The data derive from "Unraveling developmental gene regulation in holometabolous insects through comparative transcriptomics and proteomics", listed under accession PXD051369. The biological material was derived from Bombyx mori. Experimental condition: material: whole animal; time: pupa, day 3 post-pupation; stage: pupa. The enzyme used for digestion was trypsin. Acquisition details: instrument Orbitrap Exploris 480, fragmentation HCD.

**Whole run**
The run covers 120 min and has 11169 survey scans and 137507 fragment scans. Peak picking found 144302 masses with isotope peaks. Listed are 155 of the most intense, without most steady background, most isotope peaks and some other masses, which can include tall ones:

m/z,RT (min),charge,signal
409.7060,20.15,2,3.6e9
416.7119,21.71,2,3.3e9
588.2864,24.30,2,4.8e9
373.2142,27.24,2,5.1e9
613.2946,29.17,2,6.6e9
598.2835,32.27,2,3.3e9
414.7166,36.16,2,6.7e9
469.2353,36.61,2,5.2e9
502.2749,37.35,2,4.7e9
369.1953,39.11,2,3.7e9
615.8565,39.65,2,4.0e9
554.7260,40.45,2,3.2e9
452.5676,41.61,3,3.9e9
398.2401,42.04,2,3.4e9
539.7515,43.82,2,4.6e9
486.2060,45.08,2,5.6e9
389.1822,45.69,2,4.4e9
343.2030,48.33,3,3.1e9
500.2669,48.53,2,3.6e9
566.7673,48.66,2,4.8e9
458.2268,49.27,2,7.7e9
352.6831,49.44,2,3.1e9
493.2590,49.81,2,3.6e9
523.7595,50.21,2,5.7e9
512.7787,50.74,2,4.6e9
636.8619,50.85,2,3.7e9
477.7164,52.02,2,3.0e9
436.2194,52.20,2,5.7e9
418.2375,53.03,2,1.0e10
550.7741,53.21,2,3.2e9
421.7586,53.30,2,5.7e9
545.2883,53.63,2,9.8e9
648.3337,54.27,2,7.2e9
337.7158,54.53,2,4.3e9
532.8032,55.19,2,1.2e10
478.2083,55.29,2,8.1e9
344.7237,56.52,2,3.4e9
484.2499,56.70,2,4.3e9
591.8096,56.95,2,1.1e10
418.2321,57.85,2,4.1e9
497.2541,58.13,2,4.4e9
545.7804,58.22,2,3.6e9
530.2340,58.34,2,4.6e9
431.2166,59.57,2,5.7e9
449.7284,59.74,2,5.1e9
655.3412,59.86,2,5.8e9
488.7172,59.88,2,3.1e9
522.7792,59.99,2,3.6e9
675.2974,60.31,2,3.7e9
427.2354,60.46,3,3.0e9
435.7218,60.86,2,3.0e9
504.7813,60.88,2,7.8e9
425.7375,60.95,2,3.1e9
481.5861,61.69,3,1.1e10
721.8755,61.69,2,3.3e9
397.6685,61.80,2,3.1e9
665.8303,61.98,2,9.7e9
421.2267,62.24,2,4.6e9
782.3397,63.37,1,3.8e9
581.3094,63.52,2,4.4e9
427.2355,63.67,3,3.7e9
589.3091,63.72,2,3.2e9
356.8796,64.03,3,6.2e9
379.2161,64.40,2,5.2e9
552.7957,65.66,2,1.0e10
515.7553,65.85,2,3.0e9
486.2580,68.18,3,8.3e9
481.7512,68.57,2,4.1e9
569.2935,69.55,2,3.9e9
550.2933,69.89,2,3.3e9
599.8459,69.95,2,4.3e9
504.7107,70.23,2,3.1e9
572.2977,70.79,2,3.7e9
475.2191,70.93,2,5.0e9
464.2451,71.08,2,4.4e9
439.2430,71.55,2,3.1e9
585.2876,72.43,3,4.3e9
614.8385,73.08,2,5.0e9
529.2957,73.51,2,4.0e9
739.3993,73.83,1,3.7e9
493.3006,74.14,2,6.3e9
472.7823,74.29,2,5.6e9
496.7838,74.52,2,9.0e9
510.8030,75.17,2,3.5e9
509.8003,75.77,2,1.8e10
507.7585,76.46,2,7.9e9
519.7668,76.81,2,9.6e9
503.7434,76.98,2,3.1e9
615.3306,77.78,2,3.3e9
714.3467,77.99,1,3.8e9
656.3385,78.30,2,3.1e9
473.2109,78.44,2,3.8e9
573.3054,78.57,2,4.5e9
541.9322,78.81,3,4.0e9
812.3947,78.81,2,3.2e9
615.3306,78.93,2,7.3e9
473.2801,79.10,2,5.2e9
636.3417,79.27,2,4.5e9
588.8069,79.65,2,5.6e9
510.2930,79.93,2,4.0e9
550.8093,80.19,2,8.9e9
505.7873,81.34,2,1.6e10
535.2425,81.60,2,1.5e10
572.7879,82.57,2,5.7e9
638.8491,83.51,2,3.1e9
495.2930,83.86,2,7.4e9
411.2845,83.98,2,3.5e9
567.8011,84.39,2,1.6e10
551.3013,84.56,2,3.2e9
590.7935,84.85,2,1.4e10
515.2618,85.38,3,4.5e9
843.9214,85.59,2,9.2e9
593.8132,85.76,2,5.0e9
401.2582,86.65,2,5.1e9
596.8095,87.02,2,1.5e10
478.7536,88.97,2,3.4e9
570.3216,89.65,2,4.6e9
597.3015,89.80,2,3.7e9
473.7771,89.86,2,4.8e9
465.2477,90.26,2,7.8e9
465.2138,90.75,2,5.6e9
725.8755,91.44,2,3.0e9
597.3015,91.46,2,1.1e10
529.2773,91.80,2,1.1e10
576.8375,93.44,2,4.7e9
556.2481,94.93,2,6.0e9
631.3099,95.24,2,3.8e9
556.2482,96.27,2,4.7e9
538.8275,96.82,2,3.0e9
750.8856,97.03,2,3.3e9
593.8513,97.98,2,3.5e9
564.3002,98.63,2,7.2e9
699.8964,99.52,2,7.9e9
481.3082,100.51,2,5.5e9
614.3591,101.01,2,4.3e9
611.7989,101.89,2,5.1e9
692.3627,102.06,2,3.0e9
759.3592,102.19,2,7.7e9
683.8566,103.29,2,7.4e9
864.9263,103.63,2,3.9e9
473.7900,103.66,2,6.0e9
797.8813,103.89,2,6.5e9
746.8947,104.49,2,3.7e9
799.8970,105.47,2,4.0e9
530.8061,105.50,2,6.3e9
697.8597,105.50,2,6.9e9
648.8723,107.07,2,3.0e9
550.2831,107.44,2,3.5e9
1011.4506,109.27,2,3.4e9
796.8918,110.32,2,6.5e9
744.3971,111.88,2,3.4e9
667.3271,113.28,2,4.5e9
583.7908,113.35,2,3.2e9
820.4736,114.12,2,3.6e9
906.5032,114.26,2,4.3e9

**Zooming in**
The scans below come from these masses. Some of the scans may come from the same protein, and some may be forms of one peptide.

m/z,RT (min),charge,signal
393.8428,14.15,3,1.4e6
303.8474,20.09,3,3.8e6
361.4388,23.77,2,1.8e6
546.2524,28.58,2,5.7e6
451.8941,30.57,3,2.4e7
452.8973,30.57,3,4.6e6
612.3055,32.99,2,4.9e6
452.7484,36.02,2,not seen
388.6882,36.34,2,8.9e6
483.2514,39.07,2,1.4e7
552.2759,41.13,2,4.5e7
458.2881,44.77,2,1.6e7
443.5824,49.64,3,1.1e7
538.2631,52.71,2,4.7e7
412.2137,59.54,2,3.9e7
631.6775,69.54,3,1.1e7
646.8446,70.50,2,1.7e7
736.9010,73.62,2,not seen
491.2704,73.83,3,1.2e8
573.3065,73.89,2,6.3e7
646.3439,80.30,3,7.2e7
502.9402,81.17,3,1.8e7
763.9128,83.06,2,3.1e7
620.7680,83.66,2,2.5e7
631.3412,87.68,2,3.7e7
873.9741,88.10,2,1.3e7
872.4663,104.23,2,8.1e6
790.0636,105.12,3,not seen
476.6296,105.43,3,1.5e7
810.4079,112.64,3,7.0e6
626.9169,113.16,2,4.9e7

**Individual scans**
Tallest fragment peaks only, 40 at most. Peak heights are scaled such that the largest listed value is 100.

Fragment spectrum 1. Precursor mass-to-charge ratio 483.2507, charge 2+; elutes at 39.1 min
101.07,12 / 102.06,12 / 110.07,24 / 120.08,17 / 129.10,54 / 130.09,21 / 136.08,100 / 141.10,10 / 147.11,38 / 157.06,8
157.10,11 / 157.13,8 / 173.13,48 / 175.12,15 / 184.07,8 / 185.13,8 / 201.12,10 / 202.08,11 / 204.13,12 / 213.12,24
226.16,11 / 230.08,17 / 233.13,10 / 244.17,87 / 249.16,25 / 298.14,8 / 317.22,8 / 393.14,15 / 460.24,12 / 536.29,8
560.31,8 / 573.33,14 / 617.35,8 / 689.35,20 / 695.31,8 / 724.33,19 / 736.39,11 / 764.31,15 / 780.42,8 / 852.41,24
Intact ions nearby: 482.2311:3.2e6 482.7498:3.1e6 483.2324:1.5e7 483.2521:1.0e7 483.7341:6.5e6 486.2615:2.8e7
Peak assignments: 147.11 is y1, 204.13 is y2, 317.22 is y3, 560.31 is y5, 689.35 is y6, 852.41 is y7, 129.10 is y1-H2O, 130.09 is y1-NH3, 249.16 is a2, 101.07 is Q immonium, 102.06 is E immonium, 136.08 is Y immonium
Best hit: IYEDQIGK
Conf.: 99%
Source protein: ER membrane protein complex subunit 1 (A0A8R2DKQ9)

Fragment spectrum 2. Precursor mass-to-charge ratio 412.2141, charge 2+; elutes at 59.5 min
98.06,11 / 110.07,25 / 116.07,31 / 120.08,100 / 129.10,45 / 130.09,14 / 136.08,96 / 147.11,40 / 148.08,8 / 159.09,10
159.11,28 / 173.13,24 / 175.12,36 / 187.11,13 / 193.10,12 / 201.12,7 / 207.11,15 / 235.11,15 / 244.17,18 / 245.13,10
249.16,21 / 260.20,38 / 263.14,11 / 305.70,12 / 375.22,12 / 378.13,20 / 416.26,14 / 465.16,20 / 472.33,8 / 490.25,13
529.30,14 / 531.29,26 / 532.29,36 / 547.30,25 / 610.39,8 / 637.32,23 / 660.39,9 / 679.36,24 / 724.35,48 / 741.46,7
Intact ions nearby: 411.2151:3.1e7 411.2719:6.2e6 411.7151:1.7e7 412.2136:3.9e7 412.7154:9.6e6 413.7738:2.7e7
Peak assignments: 147.11 is y1, 260.20 is y2, 375.22 is y3, 490.25 is y4, 637.32 is y5, 724.35 is y6, 187.11 is b2, 129.10 is y1-H2O, 130.09 is y1-NH3, 159.11 is a2, 378.13 is int. FDD, 465.16 is int. SFDD, 120.08 is F immonium
Best hit: VSFDDLK
Conf.: 99%
Source protein: Amine oxidase domain-containing protein (101736057, A0A8R2C7N8)

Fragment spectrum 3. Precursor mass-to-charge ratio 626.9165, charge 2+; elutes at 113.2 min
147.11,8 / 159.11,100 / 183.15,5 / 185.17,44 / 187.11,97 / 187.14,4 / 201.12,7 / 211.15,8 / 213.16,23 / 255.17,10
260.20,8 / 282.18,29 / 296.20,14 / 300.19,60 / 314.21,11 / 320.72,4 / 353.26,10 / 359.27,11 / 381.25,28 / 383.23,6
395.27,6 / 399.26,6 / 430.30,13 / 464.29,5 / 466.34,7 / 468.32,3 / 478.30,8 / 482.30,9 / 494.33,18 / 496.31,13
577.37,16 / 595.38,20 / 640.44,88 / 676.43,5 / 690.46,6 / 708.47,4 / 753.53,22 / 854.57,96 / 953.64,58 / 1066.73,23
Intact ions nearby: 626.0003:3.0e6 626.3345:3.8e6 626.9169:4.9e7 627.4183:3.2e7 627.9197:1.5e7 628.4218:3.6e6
Peak assignments: 147.11 is y1, 260.20 is y2, 359.27 is y3, 430.30 is y4, 640.44 is y6, 320.72 is y6++, 753.53 is y7, 854.57 is y8, 953.64 is y9, 1066.73 is y10, 187.11 is b2, 300.19 is b3, 468.32 is y9-H2O++, 282.18 is b3-H2O, 381.25 is b4-H2O, 482.30 is b5-H2O, 595.38 is b6-H2O, 159.11 is a2, 183.15 is int. LP-CO, 185.17 is int. VI-CO, 201.12 is int. VT, 211.15 is int. LP, 213.16 is int. VI, 296.20 is int. IVT-H2O, 314.21 is int. IVT, 395.27 is int. LPLA, 494.33 is int. PLAVL
Best hit: SVIVTLPLAVLK
Conf.: 99%
Source protein: Amine oxidase domain-containing protein (101736057, A0A8R2C7N8)

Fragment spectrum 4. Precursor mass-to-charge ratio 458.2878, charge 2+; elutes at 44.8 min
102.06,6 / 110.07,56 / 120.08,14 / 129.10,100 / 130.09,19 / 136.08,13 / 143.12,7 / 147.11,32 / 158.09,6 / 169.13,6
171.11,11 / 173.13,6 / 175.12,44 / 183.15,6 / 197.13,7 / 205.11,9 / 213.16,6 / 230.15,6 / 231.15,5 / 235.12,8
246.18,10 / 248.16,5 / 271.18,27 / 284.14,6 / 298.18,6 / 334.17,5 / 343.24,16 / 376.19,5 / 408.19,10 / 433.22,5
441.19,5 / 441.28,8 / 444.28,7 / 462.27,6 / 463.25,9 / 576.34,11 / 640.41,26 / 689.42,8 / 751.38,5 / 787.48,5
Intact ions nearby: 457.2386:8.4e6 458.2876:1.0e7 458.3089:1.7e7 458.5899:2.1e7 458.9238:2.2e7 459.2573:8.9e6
Peak assignments: 147.11 is y1, 246.18 is y2, 343.24 is y3, 444.28 is y4, 640.41 is y6, 787.48 is y7, 129.10 is y1-H2O, 130.09 is y1-NH3, 298.18 is int. PVT, 120.08 is F immonium
Best hit: KFPVTPVK
Conf.: 95%
Source protein: Amine oxidase domain-containing protein (101736057, A0A8R2C7N8)

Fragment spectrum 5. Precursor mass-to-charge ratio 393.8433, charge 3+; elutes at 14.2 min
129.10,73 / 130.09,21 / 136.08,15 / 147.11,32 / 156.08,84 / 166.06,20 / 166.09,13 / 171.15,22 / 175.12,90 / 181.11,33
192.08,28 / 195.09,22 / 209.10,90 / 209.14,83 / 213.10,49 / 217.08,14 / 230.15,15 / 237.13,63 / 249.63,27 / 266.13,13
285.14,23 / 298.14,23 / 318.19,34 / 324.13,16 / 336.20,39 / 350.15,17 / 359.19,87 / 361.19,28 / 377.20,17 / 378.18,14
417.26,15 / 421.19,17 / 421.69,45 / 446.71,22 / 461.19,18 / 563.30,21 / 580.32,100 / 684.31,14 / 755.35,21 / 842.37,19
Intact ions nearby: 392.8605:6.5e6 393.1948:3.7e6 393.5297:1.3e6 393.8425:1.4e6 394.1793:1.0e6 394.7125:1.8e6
Peak assignments: 175.12 is y1, 361.19 is y3, 249.63 is y4++, 285.14 is y5++, 684.31 is y6, 755.35 is y7, 378.18 is y7++, 446.71 is y8++, 298.14 is y8+++, 217.08 is b2
Best hit: TDAHADAHADR
Conf.: 99%
Source protein: non-specific serine/threonine protein kinase (A0A8R2QY37)

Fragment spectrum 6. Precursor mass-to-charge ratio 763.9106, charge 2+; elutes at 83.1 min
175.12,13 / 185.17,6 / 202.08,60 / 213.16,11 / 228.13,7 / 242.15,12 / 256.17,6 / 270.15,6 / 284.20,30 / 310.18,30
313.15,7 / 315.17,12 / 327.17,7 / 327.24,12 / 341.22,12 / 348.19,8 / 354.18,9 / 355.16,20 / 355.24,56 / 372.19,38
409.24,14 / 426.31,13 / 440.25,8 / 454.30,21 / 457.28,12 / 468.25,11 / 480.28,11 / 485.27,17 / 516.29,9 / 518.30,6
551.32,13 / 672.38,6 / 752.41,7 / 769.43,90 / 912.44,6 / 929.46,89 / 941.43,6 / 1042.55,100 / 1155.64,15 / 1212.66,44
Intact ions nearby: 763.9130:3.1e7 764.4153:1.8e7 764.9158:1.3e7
Peak assignments: 175.12 is y1, 516.29 is y4, 672.38 is y6, 769.43 is y7, 929.46 is y8, 1042.55 is y9, 1155.64 is y10, 1212.66 is y11, 202.08 is b2, 315.17 is b3, 372.19 is b4, 485.27 is b5, 752.41 is y7-NH3, 912.44 is y8-NH3, 354.18 is b4-H2O, 355.16 is b4-NH3, 468.25 is b5-NH3, 457.28 is a5, 228.13 is int. NL, 284.20 is int. LGI
Best hit: SNLGIIC[Carbamidomethyl]PGVNINR
Conf.: 99%
Source protein: Peptidase M14 domain-containing protein (A0A8R2AJU2)

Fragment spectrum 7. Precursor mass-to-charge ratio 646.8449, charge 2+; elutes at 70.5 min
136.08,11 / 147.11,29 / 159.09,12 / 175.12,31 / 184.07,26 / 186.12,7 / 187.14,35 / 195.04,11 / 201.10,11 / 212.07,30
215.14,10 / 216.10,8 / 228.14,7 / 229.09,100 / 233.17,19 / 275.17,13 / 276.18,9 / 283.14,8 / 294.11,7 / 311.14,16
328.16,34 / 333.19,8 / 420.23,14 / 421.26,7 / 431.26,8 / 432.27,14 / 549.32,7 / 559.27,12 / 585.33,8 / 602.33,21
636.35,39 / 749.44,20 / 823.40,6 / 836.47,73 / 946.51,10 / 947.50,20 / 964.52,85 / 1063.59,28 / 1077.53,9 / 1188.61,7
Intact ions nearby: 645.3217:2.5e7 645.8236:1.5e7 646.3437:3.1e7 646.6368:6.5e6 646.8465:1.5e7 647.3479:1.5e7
Peak assignments: 175.12 is y1, 421.26 is y3, 549.32 is y4, 636.35 is y5, 749.44 is y6, 836.47 is y7, 964.52 is y8, 1063.59 is y9, 229.09 is b2, 328.16 is b3, 946.51 is y8-H2O, 947.50 is y8-NH3, 212.07 is b2-NH3, 311.14 is b3-NH3, 201.10 is a2, 216.10 is int. QS, 228.14 is int. VQ
Best hit: NNVQSISQFVR at M+1
Conf.: 99%
Source protein: Amine oxidase domain-containing protein (101736057, A0A8R2C7N8)

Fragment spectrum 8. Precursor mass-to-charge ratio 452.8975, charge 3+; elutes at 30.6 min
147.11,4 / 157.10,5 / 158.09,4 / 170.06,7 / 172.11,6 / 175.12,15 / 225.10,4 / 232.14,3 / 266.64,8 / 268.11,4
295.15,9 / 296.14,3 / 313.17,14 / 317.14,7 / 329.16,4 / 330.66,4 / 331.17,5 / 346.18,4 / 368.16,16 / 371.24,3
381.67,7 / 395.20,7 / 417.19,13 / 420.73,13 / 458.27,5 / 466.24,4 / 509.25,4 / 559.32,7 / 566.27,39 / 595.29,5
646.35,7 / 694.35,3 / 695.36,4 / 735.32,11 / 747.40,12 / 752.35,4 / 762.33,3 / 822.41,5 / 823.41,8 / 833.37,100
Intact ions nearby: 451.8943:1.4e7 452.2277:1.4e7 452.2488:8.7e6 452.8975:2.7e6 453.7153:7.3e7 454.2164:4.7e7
Peak assignments: 175.12 is y1, 466.24 is y4, 595.29 is y5, 694.35 is y6, 822.41 is y8, 225.10 is b2, 296.14 is b3, 395.20 is b4, 266.64 is b5++, 295.15 is b6++, 330.66 is b7++, 158.09 is y1-NH3, 331.17 is b7++ M+1, 695.36 is y6 M+1, 823.41 is y8 M+1
Best hit: HSAVHGAVESGFR at M+3
Conf.: 99%
Source protein: Amine oxidase domain-containing protein (101736057, A0A8R2C7N8)

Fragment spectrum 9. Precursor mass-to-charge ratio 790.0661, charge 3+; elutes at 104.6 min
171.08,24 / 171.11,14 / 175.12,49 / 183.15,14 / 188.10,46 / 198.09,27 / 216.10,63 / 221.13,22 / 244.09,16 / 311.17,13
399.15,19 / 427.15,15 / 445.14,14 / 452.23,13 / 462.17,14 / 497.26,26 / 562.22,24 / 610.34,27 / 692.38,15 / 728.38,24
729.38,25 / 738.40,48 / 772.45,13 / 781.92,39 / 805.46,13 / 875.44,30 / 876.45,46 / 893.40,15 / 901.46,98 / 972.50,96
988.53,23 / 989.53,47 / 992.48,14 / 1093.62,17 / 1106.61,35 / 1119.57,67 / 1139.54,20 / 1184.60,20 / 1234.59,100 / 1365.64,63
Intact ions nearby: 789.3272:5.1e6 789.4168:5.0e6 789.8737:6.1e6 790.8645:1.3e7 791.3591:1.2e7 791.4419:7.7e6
Peak assignments: 175.12 is y1, 1093.62 is y10, 244.09 is b2, 988.53 is y19-H2O++, 216.10 is a2
Best hit: QDMAGC[Carbamidomethyl]LTVAEVHQALGLDALR
Conf.: 60%
Source protein: ADP-ribosylation factor-like protein 1 (A0A8R1WKN2), if the peptide is right

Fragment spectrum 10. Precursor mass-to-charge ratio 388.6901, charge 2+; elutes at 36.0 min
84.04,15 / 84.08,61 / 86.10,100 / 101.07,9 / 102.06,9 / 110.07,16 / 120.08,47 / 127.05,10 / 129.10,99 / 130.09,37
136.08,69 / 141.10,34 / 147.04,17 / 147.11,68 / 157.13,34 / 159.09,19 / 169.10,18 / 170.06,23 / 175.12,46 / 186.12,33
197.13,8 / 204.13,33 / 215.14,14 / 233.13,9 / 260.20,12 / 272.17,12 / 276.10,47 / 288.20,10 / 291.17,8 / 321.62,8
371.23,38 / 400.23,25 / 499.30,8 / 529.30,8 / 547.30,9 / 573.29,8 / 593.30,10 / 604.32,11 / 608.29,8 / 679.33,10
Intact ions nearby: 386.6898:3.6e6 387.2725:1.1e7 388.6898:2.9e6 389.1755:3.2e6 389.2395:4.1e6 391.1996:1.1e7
Peak assignments: -
Best hit: unknown

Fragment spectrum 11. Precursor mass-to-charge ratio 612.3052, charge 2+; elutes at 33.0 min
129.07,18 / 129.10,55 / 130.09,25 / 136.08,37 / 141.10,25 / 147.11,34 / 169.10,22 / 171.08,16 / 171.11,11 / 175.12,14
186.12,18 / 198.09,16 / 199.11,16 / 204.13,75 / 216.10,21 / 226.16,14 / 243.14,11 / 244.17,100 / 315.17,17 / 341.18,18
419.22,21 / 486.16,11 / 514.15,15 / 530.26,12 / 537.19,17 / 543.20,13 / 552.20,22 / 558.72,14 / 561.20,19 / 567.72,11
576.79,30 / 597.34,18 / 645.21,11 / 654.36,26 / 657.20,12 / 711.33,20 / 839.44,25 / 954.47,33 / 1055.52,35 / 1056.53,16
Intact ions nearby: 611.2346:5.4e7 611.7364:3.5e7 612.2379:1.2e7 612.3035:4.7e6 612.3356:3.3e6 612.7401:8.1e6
Peak assignments: 175.12 is y1, 597.34 is y5, 654.36 is y6, 839.44 is y8, 954.47 is y9, 1055.52 is y10, 576.79 is y11++, 169.10 is b2, 141.10 is a2
Best hit: APTN[Deamidated]GQGPPVER
Conf.: 99%
Source protein: non-specific serine/threonine protein kinase (A0A8R2QY37)

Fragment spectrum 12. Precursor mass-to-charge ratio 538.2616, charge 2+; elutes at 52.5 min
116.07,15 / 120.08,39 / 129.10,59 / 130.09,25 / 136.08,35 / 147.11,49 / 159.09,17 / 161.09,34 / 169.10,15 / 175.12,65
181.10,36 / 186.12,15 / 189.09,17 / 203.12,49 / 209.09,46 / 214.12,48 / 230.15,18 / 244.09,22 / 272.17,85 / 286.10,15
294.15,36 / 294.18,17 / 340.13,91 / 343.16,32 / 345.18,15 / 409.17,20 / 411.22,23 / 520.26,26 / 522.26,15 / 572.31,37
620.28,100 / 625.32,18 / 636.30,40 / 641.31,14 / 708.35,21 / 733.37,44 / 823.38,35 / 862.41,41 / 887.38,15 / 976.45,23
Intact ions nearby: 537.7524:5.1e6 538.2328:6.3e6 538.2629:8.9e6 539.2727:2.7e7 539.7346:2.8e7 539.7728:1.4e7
Peak assignments: 175.12 is y1, 620.28 is y5, 733.37 is y6, 862.41 is y7, 976.45 is y8, 214.12 is b2, 343.16 is b3, 186.12 is a2, 159.09 is W immonium
Best hit: VNEIGWSDR
Conf.: 90%
Source protein: ER membrane protein complex subunit 1 (A0A8R2DKQ9)

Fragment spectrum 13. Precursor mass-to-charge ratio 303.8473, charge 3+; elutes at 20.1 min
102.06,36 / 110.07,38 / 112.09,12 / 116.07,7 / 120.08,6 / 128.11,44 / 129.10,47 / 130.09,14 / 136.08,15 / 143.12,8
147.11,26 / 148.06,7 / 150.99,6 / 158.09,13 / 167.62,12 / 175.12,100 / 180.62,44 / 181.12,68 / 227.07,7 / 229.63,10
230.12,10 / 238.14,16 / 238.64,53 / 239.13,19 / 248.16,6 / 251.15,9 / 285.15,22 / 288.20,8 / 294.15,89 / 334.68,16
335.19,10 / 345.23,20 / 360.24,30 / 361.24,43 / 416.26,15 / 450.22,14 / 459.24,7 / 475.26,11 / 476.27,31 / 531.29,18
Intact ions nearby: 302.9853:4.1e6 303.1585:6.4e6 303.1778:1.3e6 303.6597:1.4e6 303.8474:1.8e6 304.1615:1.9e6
Peak assignments: 175.12 is y1, 288.20 is y2, 345.23 is y3, 416.26 is y4, 531.29 is y5, 334.68 is y6++, 158.09 is y1-NH3, 361.24 is b3-H2O, 181.12 is b3-H2O++, 476.27 is b4-H2O, 238.64 is b4-H2O++, 251.15 is int. LH, 110.07 is H immonium, 112.09 is R-NH3 immonium
Best hit: KLHDAGLR
Conf.: 99%
Source protein: Amine oxidase domain-containing protein (101736057, A0A8R2C7N8)

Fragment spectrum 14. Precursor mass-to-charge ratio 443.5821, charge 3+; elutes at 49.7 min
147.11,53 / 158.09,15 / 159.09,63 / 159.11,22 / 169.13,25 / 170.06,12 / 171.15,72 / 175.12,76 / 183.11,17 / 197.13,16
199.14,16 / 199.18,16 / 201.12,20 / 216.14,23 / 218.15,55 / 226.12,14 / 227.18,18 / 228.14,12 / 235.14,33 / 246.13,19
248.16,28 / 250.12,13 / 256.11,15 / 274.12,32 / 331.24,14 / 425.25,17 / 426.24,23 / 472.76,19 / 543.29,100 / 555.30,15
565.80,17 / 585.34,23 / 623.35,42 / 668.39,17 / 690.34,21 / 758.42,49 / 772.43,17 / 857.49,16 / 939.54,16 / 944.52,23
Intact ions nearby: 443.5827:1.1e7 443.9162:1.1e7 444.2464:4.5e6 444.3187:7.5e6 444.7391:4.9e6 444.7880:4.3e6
Peak assignments: 175.12 is y1, 543.29 is y5, 758.42 is y7, 857.49 is y8, 944.52 is y9, 472.76 is y9++, 565.80 is y10++, 199.14 is b2, 158.09 is y1-NH3, 171.15 is a2, 216.14 is int. SK, 256.11 is int. WS-H2O, 274.12 is int. WS, 159.09 is W immonium
Best hit: VVWSVSKPAAER
Conf.: 99%
Source protein: ER membrane protein complex subunit 1 (A0A8R2DKQ9)

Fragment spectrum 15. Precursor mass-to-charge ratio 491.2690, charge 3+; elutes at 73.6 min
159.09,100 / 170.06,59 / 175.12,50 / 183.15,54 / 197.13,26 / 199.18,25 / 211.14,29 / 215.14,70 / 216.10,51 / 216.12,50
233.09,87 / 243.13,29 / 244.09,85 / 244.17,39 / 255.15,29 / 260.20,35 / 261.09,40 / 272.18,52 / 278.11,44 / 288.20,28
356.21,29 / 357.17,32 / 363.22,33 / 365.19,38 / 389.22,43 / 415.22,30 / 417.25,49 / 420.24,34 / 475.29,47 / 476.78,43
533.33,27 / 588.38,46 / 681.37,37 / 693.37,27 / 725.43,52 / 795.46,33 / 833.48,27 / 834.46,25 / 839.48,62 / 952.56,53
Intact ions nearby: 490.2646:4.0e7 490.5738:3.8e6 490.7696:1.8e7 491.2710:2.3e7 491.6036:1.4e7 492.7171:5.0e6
Peak assignments: 260.20 is y2, 475.29 is y4, 588.38 is y5, 725.43 is y6, 363.22 is y6++, 839.48 is y7, 420.24 is y7++, 952.56 is y8, 476.78 is y8++, 533.33 is y9++, 278.11 is b2, 261.09 is b2-NH3, 365.19 is int. LNH
Best hit: YNEILNHLNTLK
Conf.: 99%
Source protein: Peptidase M14 domain-containing protein (A0A8R2AJU2)

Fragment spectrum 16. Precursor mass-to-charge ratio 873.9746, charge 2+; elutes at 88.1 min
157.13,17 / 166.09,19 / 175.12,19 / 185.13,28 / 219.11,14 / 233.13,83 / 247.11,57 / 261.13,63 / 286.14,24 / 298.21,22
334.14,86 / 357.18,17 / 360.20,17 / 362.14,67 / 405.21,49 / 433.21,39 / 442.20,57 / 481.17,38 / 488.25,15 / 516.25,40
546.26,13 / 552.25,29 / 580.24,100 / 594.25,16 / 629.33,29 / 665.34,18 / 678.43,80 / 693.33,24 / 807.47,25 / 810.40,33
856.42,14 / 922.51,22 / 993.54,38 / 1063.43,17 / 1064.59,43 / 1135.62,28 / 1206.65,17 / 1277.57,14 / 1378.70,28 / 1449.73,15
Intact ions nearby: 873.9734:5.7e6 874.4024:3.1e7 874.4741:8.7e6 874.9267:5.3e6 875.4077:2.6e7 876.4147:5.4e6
Peak assignments: 175.12 is y1, 678.43 is y6, 807.47 is y7, 922.51 is y8, 993.54 is y9, 1064.59 is y10, 1135.62 is y11, 1206.65 is y12, 1378.70 is y14, 1449.73 is y15, 185.13 is b2, 298.21 is b3, 157.13 is a2, 357.18 is int. LAGD
Best hit: ALLAGDAAAADEPPPLVR
Conf.: 99%
Source protein: ER membrane protein complex subunit 1 (A0A8R2DKQ9)

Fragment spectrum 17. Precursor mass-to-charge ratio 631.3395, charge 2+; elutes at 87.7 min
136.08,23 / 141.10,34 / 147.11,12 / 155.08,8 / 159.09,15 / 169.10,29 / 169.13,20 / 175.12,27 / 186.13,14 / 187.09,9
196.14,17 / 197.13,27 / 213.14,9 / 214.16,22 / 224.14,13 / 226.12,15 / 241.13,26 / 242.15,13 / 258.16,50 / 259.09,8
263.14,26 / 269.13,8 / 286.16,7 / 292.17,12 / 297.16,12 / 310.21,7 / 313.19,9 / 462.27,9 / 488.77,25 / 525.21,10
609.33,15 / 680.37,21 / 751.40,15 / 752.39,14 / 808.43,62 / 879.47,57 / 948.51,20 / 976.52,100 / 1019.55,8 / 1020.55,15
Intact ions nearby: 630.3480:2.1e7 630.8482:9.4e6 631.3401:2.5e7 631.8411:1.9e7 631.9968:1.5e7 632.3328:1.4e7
Peak assignments: 175.12 is y1, 462.27 is y4, 609.33 is y5, 680.37 is y6, 808.43 is y8, 879.47 is y9, 976.52 is y10, 488.77 is y10++, 286.16 is b2, 258.16 is a2, 141.10 is int. PA-CO, 169.10 is int. PA, 169.13 is int. VP-CO, 197.13 is int. VP, 226.12 is int. PAG, 297.16 is int. PAGA, 159.09 is W immonium
Best hit: WVPAGAAFSSLR
Conf.: 99%
Source protein: ER membrane protein complex subunit 1 (A0A8R2DKQ9)

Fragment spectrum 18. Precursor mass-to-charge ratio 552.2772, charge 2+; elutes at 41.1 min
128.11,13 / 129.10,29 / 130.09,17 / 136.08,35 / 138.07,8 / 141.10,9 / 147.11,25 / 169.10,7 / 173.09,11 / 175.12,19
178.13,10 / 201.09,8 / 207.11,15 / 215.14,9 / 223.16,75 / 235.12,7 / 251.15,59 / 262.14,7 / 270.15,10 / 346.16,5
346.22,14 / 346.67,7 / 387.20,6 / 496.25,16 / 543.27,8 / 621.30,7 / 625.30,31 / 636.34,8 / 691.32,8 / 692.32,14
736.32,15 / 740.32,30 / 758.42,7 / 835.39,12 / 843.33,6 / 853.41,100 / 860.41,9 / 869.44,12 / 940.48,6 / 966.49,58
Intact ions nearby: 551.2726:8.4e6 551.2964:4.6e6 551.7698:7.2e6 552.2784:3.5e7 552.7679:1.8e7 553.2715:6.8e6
Peak assignments: 175.12 is y1, 496.25 is y4, 625.30 is y5, 740.32 is y6, 853.41 is y7, 966.49 is y8, 251.15 is b2, 835.39 is y7-H2O, 346.22 is b3-H2O, 223.16 is a2, 543.27 is precursor-H2O++, 136.08 is Y immonium
Best hit: HLIDEYGTR
Conf.: 99%
Source protein: Peptidase M14 domain-containing protein (A0A8R2AJU2)

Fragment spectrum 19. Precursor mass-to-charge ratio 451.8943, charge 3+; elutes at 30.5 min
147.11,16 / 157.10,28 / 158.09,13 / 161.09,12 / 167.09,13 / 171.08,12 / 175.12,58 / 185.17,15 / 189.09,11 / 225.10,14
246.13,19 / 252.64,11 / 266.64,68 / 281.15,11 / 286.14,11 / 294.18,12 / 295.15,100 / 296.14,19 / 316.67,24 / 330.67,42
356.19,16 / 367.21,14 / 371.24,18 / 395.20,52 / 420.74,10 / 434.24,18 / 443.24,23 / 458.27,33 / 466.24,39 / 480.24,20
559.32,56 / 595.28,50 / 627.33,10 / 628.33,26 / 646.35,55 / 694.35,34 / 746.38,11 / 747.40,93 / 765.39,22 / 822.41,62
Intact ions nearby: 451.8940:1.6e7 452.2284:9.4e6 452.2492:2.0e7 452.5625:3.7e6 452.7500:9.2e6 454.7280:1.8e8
Peak assignments: 175.12 is y1, 466.24 is y4, 595.28 is y5, 694.35 is y6, 765.39 is y7, 822.41 is y8, 480.24 is y9++, 225.10 is b2, 296.14 is b3, 395.20 is b4, 266.64 is b5++, 295.15 is b6++, 330.67 is b7++, 158.09 is y1-NH3, 286.14 is b6-H2O++, 367.21 is a4
Best hit: HSAVHGAVESGFR
Conf.: 99%
Source protein: Amine oxidase domain-containing protein (101736057, A0A8R2C7N8)
Likely co-fragmented peptide: GVTSTSPVR (2+, m/z 452.25): 157.10 is b2, 371.24 is y3, 458.27 is y4, 559.32 is y5, 646.35 is y6, 747.40 is y7

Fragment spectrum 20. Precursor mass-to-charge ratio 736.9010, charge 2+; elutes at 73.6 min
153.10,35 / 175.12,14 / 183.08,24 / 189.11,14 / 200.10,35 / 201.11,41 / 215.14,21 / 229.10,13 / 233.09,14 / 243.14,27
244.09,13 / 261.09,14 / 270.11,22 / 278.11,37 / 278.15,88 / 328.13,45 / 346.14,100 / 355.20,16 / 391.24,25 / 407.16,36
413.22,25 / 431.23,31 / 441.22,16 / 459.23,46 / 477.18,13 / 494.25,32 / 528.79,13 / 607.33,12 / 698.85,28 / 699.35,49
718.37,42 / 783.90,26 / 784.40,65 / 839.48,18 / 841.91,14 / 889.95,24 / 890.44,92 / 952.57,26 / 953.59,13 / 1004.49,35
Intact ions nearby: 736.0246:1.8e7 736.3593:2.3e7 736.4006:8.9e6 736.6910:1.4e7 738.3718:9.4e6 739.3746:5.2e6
Peak assignments: 839.48 is y7, 952.57 is y8, 278.11 is b2, 407.16 is b3, 261.09 is b2-NH3
Best hit: YNEILNHLNTLK at M+1
Conf.: 60%
Source protein: Peptidase M14 domain-containing protein (A0A8R2AJU2), if the peptide is right

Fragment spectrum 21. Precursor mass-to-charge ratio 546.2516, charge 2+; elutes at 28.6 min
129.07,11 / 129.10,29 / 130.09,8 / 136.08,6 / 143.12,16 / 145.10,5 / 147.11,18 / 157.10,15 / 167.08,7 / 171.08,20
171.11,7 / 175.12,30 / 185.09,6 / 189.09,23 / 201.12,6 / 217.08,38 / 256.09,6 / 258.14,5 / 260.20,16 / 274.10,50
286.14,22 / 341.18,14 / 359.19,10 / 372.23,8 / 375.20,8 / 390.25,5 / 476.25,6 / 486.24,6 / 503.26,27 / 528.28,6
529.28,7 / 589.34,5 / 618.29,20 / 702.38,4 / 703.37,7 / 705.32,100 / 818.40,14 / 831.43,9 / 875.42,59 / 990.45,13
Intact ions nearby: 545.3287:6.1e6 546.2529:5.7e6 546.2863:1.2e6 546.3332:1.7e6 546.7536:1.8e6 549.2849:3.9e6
Peak assignments: 175.12 is y1, 375.20 is y3, 503.26 is y4, 618.29 is y5, 705.32 is y6, 818.40 is y7, 875.42 is y8, 990.45 is y9, 217.08 is b2, 274.10 is b3, 486.24 is y4-NH3, 256.09 is b3-H2O, 189.09 is a2, 143.12 is int. GL-CO, 171.11 is int. GL, 201.12 is int. LS, 258.14 is int. GLS, 286.14 is int. DGL
Best hit: TDGLSDQAER
Conf.: 99%
Source protein: non-specific serine/threonine protein kinase (A0A8R2QY37)

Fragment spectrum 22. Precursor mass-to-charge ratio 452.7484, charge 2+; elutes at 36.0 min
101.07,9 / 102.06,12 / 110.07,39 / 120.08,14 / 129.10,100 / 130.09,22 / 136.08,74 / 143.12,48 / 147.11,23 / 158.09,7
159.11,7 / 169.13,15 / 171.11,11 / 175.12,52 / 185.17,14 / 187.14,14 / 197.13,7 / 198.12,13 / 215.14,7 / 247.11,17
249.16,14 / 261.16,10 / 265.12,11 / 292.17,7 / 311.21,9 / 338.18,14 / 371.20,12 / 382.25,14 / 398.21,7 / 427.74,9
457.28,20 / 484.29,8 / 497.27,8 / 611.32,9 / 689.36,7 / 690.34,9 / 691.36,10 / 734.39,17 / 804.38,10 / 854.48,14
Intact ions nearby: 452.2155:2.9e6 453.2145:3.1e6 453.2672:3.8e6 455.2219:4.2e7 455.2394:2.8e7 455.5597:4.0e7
Peak assignments: 147.11 is y1, 371.20 is y3, 484.29 is y4, 734.39 is y6, 171.11 is b2, 129.10 is y1-H2O, 130.09 is y1-NH3, 143.12 is a2, 338.18 is int. LHS, 110.07 is H immonium, 136.08 is Y immonium
Best hit: GLSYLHSK
Conf.: 95%
Source protein: non-specific serine/threonine protein kinase (A0A8R2QY37)

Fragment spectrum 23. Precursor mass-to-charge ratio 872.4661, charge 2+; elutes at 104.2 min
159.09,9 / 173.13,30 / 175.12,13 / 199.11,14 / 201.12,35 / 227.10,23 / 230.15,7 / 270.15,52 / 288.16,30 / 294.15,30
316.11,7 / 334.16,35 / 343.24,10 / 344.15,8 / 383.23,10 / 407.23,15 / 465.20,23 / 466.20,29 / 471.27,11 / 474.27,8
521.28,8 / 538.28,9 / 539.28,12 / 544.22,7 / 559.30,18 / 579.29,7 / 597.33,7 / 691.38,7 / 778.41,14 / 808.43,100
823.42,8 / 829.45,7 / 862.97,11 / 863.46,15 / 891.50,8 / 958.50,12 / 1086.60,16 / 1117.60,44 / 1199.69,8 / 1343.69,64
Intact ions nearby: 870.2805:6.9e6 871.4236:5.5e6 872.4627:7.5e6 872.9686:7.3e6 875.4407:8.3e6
Peak assignments: 521.28 is y4, 691.38 is y6, 778.41 is y7, 891.50 is y8, 1117.60 is y10, 559.30 is y10++, 1343.69 is y12, 201.12 is b2, 288.16 is b3, 230.15 is y2-H2O, 270.15 is b3-H2O, 383.23 is b4-H2O, 173.13 is a2, 863.46 is precursor-H2O++, 199.11 is int. PE-CO, 227.10 is int. PE, 597.33 is int. PELSAV
Best hit: SLSIPEPELSAVIC[Carbamidomethyl]TK
Conf.: 99%
Source protein: ER membrane protein complex subunit 1 (A0A8R2DKQ9)

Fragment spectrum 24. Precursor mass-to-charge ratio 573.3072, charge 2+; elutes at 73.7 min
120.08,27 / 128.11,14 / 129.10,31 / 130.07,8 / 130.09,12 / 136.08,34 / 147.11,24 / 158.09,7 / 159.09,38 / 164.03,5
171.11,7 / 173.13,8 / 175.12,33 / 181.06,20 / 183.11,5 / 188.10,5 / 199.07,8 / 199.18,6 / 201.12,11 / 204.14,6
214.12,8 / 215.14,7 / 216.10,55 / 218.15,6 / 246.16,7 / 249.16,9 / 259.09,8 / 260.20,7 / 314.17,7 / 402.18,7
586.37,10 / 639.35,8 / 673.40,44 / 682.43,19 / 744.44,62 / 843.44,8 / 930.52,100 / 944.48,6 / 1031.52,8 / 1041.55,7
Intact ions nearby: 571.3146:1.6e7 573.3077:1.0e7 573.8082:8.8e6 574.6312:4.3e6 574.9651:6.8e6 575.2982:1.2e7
Peak assignments: 175.12 is y1, 246.16 is y2, 586.37 is y5, 673.40 is y6, 744.44 is y7, 930.52 is y8, 216.10 is b2, 402.18 is b3, 158.09 is y1-NH3, 1041.55 is y9-NH3, 199.07 is b2-NH3, 188.10 is a2, 159.09 is W immonium
Best hit: SQWASNLLAR
Conf.: 99%
Source protein: Amine oxidase domain-containing protein (101736057, A0A8R2C7N8)
Likely co-fragmented peptide: LSTGFSIYTR (2+, m/z 572.80): 201.12 is b2, 639.35 is y5, 843.44 is y7, 944.48 is y8, 1031.52 is y9

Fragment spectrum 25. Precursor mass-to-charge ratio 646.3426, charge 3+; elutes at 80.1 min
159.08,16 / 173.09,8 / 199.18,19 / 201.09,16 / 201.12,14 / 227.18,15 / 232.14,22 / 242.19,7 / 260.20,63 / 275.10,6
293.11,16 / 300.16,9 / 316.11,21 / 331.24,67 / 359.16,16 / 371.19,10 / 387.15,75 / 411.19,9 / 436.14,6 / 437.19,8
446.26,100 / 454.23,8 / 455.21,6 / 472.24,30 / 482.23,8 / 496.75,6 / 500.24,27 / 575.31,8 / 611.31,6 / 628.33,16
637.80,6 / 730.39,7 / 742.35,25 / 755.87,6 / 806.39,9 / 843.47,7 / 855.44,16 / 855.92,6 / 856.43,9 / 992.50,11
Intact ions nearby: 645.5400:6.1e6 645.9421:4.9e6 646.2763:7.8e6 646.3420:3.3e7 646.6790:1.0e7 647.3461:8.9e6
Peak assignments: 232.14 is y2, 730.39 is y6, 843.47 is y7, 755.87 is y14++, 806.39 is y15++, 855.92 is y16++, 227.18 is b2, 199.18 is a2, 856.43 is y16++ M+1
Best hit: ILVTAADDASHLIQQEGR
Conf.: 90%
Source protein: ER membrane protein complex subunit 1 (A0A8R2DKQ9)

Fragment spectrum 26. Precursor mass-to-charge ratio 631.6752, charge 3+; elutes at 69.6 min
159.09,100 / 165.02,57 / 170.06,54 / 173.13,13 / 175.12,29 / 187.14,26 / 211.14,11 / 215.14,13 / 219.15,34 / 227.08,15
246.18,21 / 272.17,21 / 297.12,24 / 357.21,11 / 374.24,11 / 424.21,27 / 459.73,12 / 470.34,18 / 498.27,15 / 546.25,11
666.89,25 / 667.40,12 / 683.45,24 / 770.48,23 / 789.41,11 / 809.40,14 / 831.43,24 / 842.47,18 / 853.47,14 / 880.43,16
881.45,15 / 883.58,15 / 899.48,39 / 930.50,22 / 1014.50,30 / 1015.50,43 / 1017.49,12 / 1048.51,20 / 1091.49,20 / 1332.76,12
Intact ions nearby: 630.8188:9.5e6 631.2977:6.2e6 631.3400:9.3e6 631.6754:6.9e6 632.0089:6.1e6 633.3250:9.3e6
Peak assignments: 246.18 is y2, 374.24 is y3, 683.45 is y6, 770.48 is y7, 1332.76 is y12, 666.89 is y12++, 853.47 is y16++, 357.21 is y3-NH3, 159.09 is W immonium
Best hit: WGTSQPSHQISPLVQVK at M+1
Conf.: 90%
Source protein: Amine oxidase domain-containing protein (101736057, A0A8R2C7N8)

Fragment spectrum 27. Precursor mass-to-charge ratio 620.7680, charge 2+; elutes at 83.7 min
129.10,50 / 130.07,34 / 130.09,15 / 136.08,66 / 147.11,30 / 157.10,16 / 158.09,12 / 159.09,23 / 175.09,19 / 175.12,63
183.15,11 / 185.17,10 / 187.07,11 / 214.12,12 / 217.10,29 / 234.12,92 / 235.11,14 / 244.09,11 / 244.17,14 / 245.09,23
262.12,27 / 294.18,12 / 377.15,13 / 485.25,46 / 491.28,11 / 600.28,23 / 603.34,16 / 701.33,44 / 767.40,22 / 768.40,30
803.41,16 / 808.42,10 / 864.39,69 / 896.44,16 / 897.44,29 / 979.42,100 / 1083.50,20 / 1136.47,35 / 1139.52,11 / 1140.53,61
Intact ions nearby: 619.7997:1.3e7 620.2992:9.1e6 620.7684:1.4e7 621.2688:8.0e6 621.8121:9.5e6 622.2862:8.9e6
Peak assignments: 175.12 is y1, 485.25 is y3, 600.28 is y4, 701.33 is y5, 864.39 is y6, 979.42 is y7, 262.12 is b2, 377.15 is b3, 158.09 is y1-NH3, 245.09 is b2-NH3, 234.12 is a2, 136.08 is Y immonium
Best hit: NFDYTDFYR
Conf.: 99%
Source protein: Peptidase M14 domain-containing protein (A0A8R2AJU2)

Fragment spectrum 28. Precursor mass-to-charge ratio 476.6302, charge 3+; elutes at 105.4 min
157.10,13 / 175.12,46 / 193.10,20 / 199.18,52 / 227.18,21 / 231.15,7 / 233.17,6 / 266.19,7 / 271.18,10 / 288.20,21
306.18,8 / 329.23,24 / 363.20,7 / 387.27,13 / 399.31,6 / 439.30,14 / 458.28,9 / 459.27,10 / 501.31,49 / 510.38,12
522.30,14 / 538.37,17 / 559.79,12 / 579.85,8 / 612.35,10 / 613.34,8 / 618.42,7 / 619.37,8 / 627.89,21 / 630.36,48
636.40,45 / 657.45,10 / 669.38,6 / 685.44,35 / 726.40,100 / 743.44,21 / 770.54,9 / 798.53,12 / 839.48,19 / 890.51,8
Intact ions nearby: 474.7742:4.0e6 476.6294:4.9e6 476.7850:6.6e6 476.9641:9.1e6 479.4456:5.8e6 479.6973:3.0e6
Peak assignments: 175.12 is y1, 288.20 is y2, 387.27 is y3, 798.53 is y7, 630.36 is b5, 271.18 is y2-NH3, 613.34 is b5-NH3
Best hit: K[Carbamidomethyl]FPVTPVKSVLR
Conf.: 30%
Alternatives: [Carbamidomethyl]-KFPVTPVKSVLR (10%)
Source protein: Amine oxidase domain-containing protein (101736057, A0A8R2C7N8), if the peptide is right

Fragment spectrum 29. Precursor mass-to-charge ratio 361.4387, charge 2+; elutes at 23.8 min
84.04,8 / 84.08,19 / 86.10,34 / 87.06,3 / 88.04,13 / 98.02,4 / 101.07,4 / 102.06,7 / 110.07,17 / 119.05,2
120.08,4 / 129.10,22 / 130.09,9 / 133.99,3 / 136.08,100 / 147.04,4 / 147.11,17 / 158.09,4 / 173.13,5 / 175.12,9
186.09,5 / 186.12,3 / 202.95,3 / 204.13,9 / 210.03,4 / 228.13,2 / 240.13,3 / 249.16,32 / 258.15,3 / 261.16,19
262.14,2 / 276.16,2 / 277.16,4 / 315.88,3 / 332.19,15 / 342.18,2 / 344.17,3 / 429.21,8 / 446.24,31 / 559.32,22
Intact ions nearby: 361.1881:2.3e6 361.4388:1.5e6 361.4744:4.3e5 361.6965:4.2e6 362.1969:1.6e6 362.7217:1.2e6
Peak assignments: -
Best hit: not identified

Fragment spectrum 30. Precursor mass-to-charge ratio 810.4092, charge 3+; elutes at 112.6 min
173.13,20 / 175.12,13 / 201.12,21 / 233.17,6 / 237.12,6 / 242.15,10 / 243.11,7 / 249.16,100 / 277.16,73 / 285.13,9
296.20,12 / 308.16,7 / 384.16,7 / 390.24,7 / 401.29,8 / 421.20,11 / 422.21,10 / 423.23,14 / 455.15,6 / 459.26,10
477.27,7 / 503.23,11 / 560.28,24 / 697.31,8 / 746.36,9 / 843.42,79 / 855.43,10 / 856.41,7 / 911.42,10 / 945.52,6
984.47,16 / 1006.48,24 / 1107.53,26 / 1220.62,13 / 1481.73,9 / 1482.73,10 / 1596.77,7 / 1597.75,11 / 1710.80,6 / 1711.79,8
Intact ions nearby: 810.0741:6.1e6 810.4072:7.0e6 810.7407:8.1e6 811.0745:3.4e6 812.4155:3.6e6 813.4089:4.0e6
Peak assignments: 423.23 is y3, 560.28 is y4, 746.36 is y5, 843.42 is y6, 422.21 is y6++, 1006.48 is y7, 1107.53 is y8, 1220.62 is y9, 1481.73 is y12, 1596.77 is y13, 1710.80 is y14, 277.16 is b2, 390.24 is b3, 477.27 is b4, 911.42 is y15-NH3++, 459.26 is b4-H2O, 249.16 is a2, 173.13 is int. LS-CO, 201.12 is int. LS, 242.15 is int. LQ, 243.11 is int. QN, 285.13 is int. HF, 421.20 is int. PWH, 697.31 is int. PWHFE, 1482.73 is y12 M+1, 1711.79 is y14 M+1
Best hit: LYLSLQNN[Deamidated]GGFLTYPWHFEK at M+1
Conf.: 80%
Alternatives: LYLSLQN[Deamidated]NGGFLTYPWHFEK at M+1 (5%)
Source protein: Peptidase M14 domain-containing protein (A0A8R2AJU2)

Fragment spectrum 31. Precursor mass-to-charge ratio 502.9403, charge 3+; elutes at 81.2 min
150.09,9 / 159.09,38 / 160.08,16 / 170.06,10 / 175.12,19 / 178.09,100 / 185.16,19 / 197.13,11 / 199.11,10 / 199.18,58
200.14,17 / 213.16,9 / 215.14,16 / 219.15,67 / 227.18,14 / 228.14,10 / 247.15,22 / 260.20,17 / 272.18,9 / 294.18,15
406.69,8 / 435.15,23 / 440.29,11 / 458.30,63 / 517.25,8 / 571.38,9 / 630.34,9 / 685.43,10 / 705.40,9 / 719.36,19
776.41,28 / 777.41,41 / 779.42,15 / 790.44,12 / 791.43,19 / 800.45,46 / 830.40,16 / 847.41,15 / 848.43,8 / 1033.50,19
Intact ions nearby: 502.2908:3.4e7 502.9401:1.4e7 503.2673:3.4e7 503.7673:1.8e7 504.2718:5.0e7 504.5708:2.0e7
Peak assignments: 719.36 is y6, 1033.50 is y8, 517.25 is y8++, 630.34 is y10++, 247.15 is b2, 200.14 is y2-H2O, 830.40 is y7-NH3, 219.15 is a2, 159.09 is W immonium
Best hit: FVILWQEEDKAK at M+1
Conf.: 85%
Source protein: Amine oxidase domain-containing protein (101736057, A0A8R2C7N8)

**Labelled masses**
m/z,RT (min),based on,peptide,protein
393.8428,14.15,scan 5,TDAHADAHADR,non-specific serine/threonine protein kinase (A0A8R2QY37)
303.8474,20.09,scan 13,KLHDAGLR,Amine oxidase domain-containing protein (A0A8R2C7N8)
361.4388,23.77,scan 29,unlabelled,-
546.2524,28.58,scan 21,TDGLSDQAER,non-specific serine/threonine protein kinase (A0A8R2QY37)
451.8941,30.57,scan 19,HSAVHGAVESGFR,Amine oxidase domain-containing protein (A0A8R2C7N8)
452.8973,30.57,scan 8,HSAVHGAVESGFR at M+3,Amine oxidase domain-containing protein (A0A8R2C7N8)
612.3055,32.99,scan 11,APTN[Deamidated]GQGPPVER,non-specific serine/threonine protein kinase (A0A8R2QY37)
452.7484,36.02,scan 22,GLSYLHSK,non-specific serine/threonine protein kinase (A0A8R2QY37)
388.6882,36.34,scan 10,unlabelled,-
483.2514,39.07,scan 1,IYEDQIGK,ER membrane protein complex subunit 1 (A0A8R2DKQ9)
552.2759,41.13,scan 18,HLIDEYGTR,Peptidase M14 domain-containing protein (A0A8R2AJU2)
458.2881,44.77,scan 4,KFPVTPVK,Amine oxidase domain-containing protein (A0A8R2C7N8)
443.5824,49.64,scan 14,VVWSVSKPAAER,ER membrane protein complex subunit 1 (A0A8R2DKQ9)
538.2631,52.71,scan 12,VNEIGWSDR,ER membrane protein complex subunit 1 (A0A8R2DKQ9)
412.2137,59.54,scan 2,VSFDDLK,Amine oxidase domain-containing protein (A0A8R2C7N8)
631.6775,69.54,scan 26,WGTSQPSHQISPLVQVK at M+1,Amine oxidase domain-containing protein (A0A8R2C7N8)
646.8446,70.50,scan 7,NNVQSISQFVR at M+1,Amine oxidase domain-containing protein (A0A8R2C7N8)
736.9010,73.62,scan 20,YNEILNHLNTLK at M+1 (uncertain),"Peptidase M14 domain-containing protein (A0A8R2AJU2), if the peptide is right"
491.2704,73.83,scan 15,YNEILNHLNTLK,Peptidase M14 domain-containing protein (A0A8R2AJU2)
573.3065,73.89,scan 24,SQWASNLLAR,Amine oxidase domain-containing protein (A0A8R2C7N8)
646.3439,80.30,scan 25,ILVTAADDASHLIQQEGR,ER membrane protein complex subunit 1 (A0A8R2DKQ9)
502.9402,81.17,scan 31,FVILWQEEDKAK at M+1,Amine oxidase domain-containing protein (A0A8R2C7N8)
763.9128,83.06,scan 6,SNLGIIC[Carbamidomethyl]PGVNINR,Peptidase M14 domain-containing protein (A0A8R2AJU2)
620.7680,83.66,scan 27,NFDYTDFYR,Peptidase M14 domain-containing protein (A0A8R2AJU2)
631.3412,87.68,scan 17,WVPAGAAFSSLR,ER membrane protein complex subunit 1 (A0A8R2DKQ9)
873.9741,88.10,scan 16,ALLAGDAAAADEPPPLVR,ER membrane protein complex subunit 1 (A0A8R2DKQ9)
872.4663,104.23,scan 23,SLSIPEPELSAVIC[Carbamidomethyl]TK,ER membrane protein complex subunit 1 (A0A8R2DKQ9)
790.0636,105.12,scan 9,QDMAGC[Carbamidomethyl]LTVAEVHQALGLDALR (uncertain),"ADP-ribosylation factor-like protein 1 (A0A8R1WKN2), if the peptide is right"
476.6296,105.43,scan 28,K[Carbamidomethyl]FPVTPVKSVLR (only a guess),"Amine oxidase domain-containing protein (A0A8R2C7N8), if the peptide is right"
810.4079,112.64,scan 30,LYLSLQNN[Deamidated]GGFLTYPWHFEK at M+1 (uncertain),Peptidase M14 domain-containing protein (A0A8R2AJU2)
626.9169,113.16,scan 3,SVIVTLPLAVLK,Amine oxidase domain-containing protein (A0A8R2C7N8)

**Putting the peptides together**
- Scans 1, 12, 14, 16, 17, 23 and 25: 7 peptides of ER membrane protein complex subunit 1 (A0A8R2DKQ9). These scans cover residues 38-45, 320-344, 354-371, 437-454, 631-642 and 740-751 of its 918 residues.
- Scans 2, 3, 4, 7, 8, 13, 19, 24, 26 and 31: 9 peptides of Amine oxidase domain-containing protein (101736057, A0A8R2C7N8). These scans cover residues 18-25, 114-124, 220-236, 247-258, 304-315, 354-360, 373-380, 385-394 and 439-451 of its 470 residues. Scan 28 may belong here too.
- Scans 5, 11, 21 and 22: 4 peptides of non-specific serine/threonine protein kinase (A0A8R2QY37). These scans cover residues 143-150, 499-510, 579-589 and 1148-1157 of its 1386 residues.
- Scans 6, 15, 18, 27 and 30: 5 peptides of Peptidase M14 domain-containing protein (A0A8R2AJU2). These scans cover residues 110-130, 236-249, 285-293 and 296-315 of its 406 residues. Scan 20 may belong here too.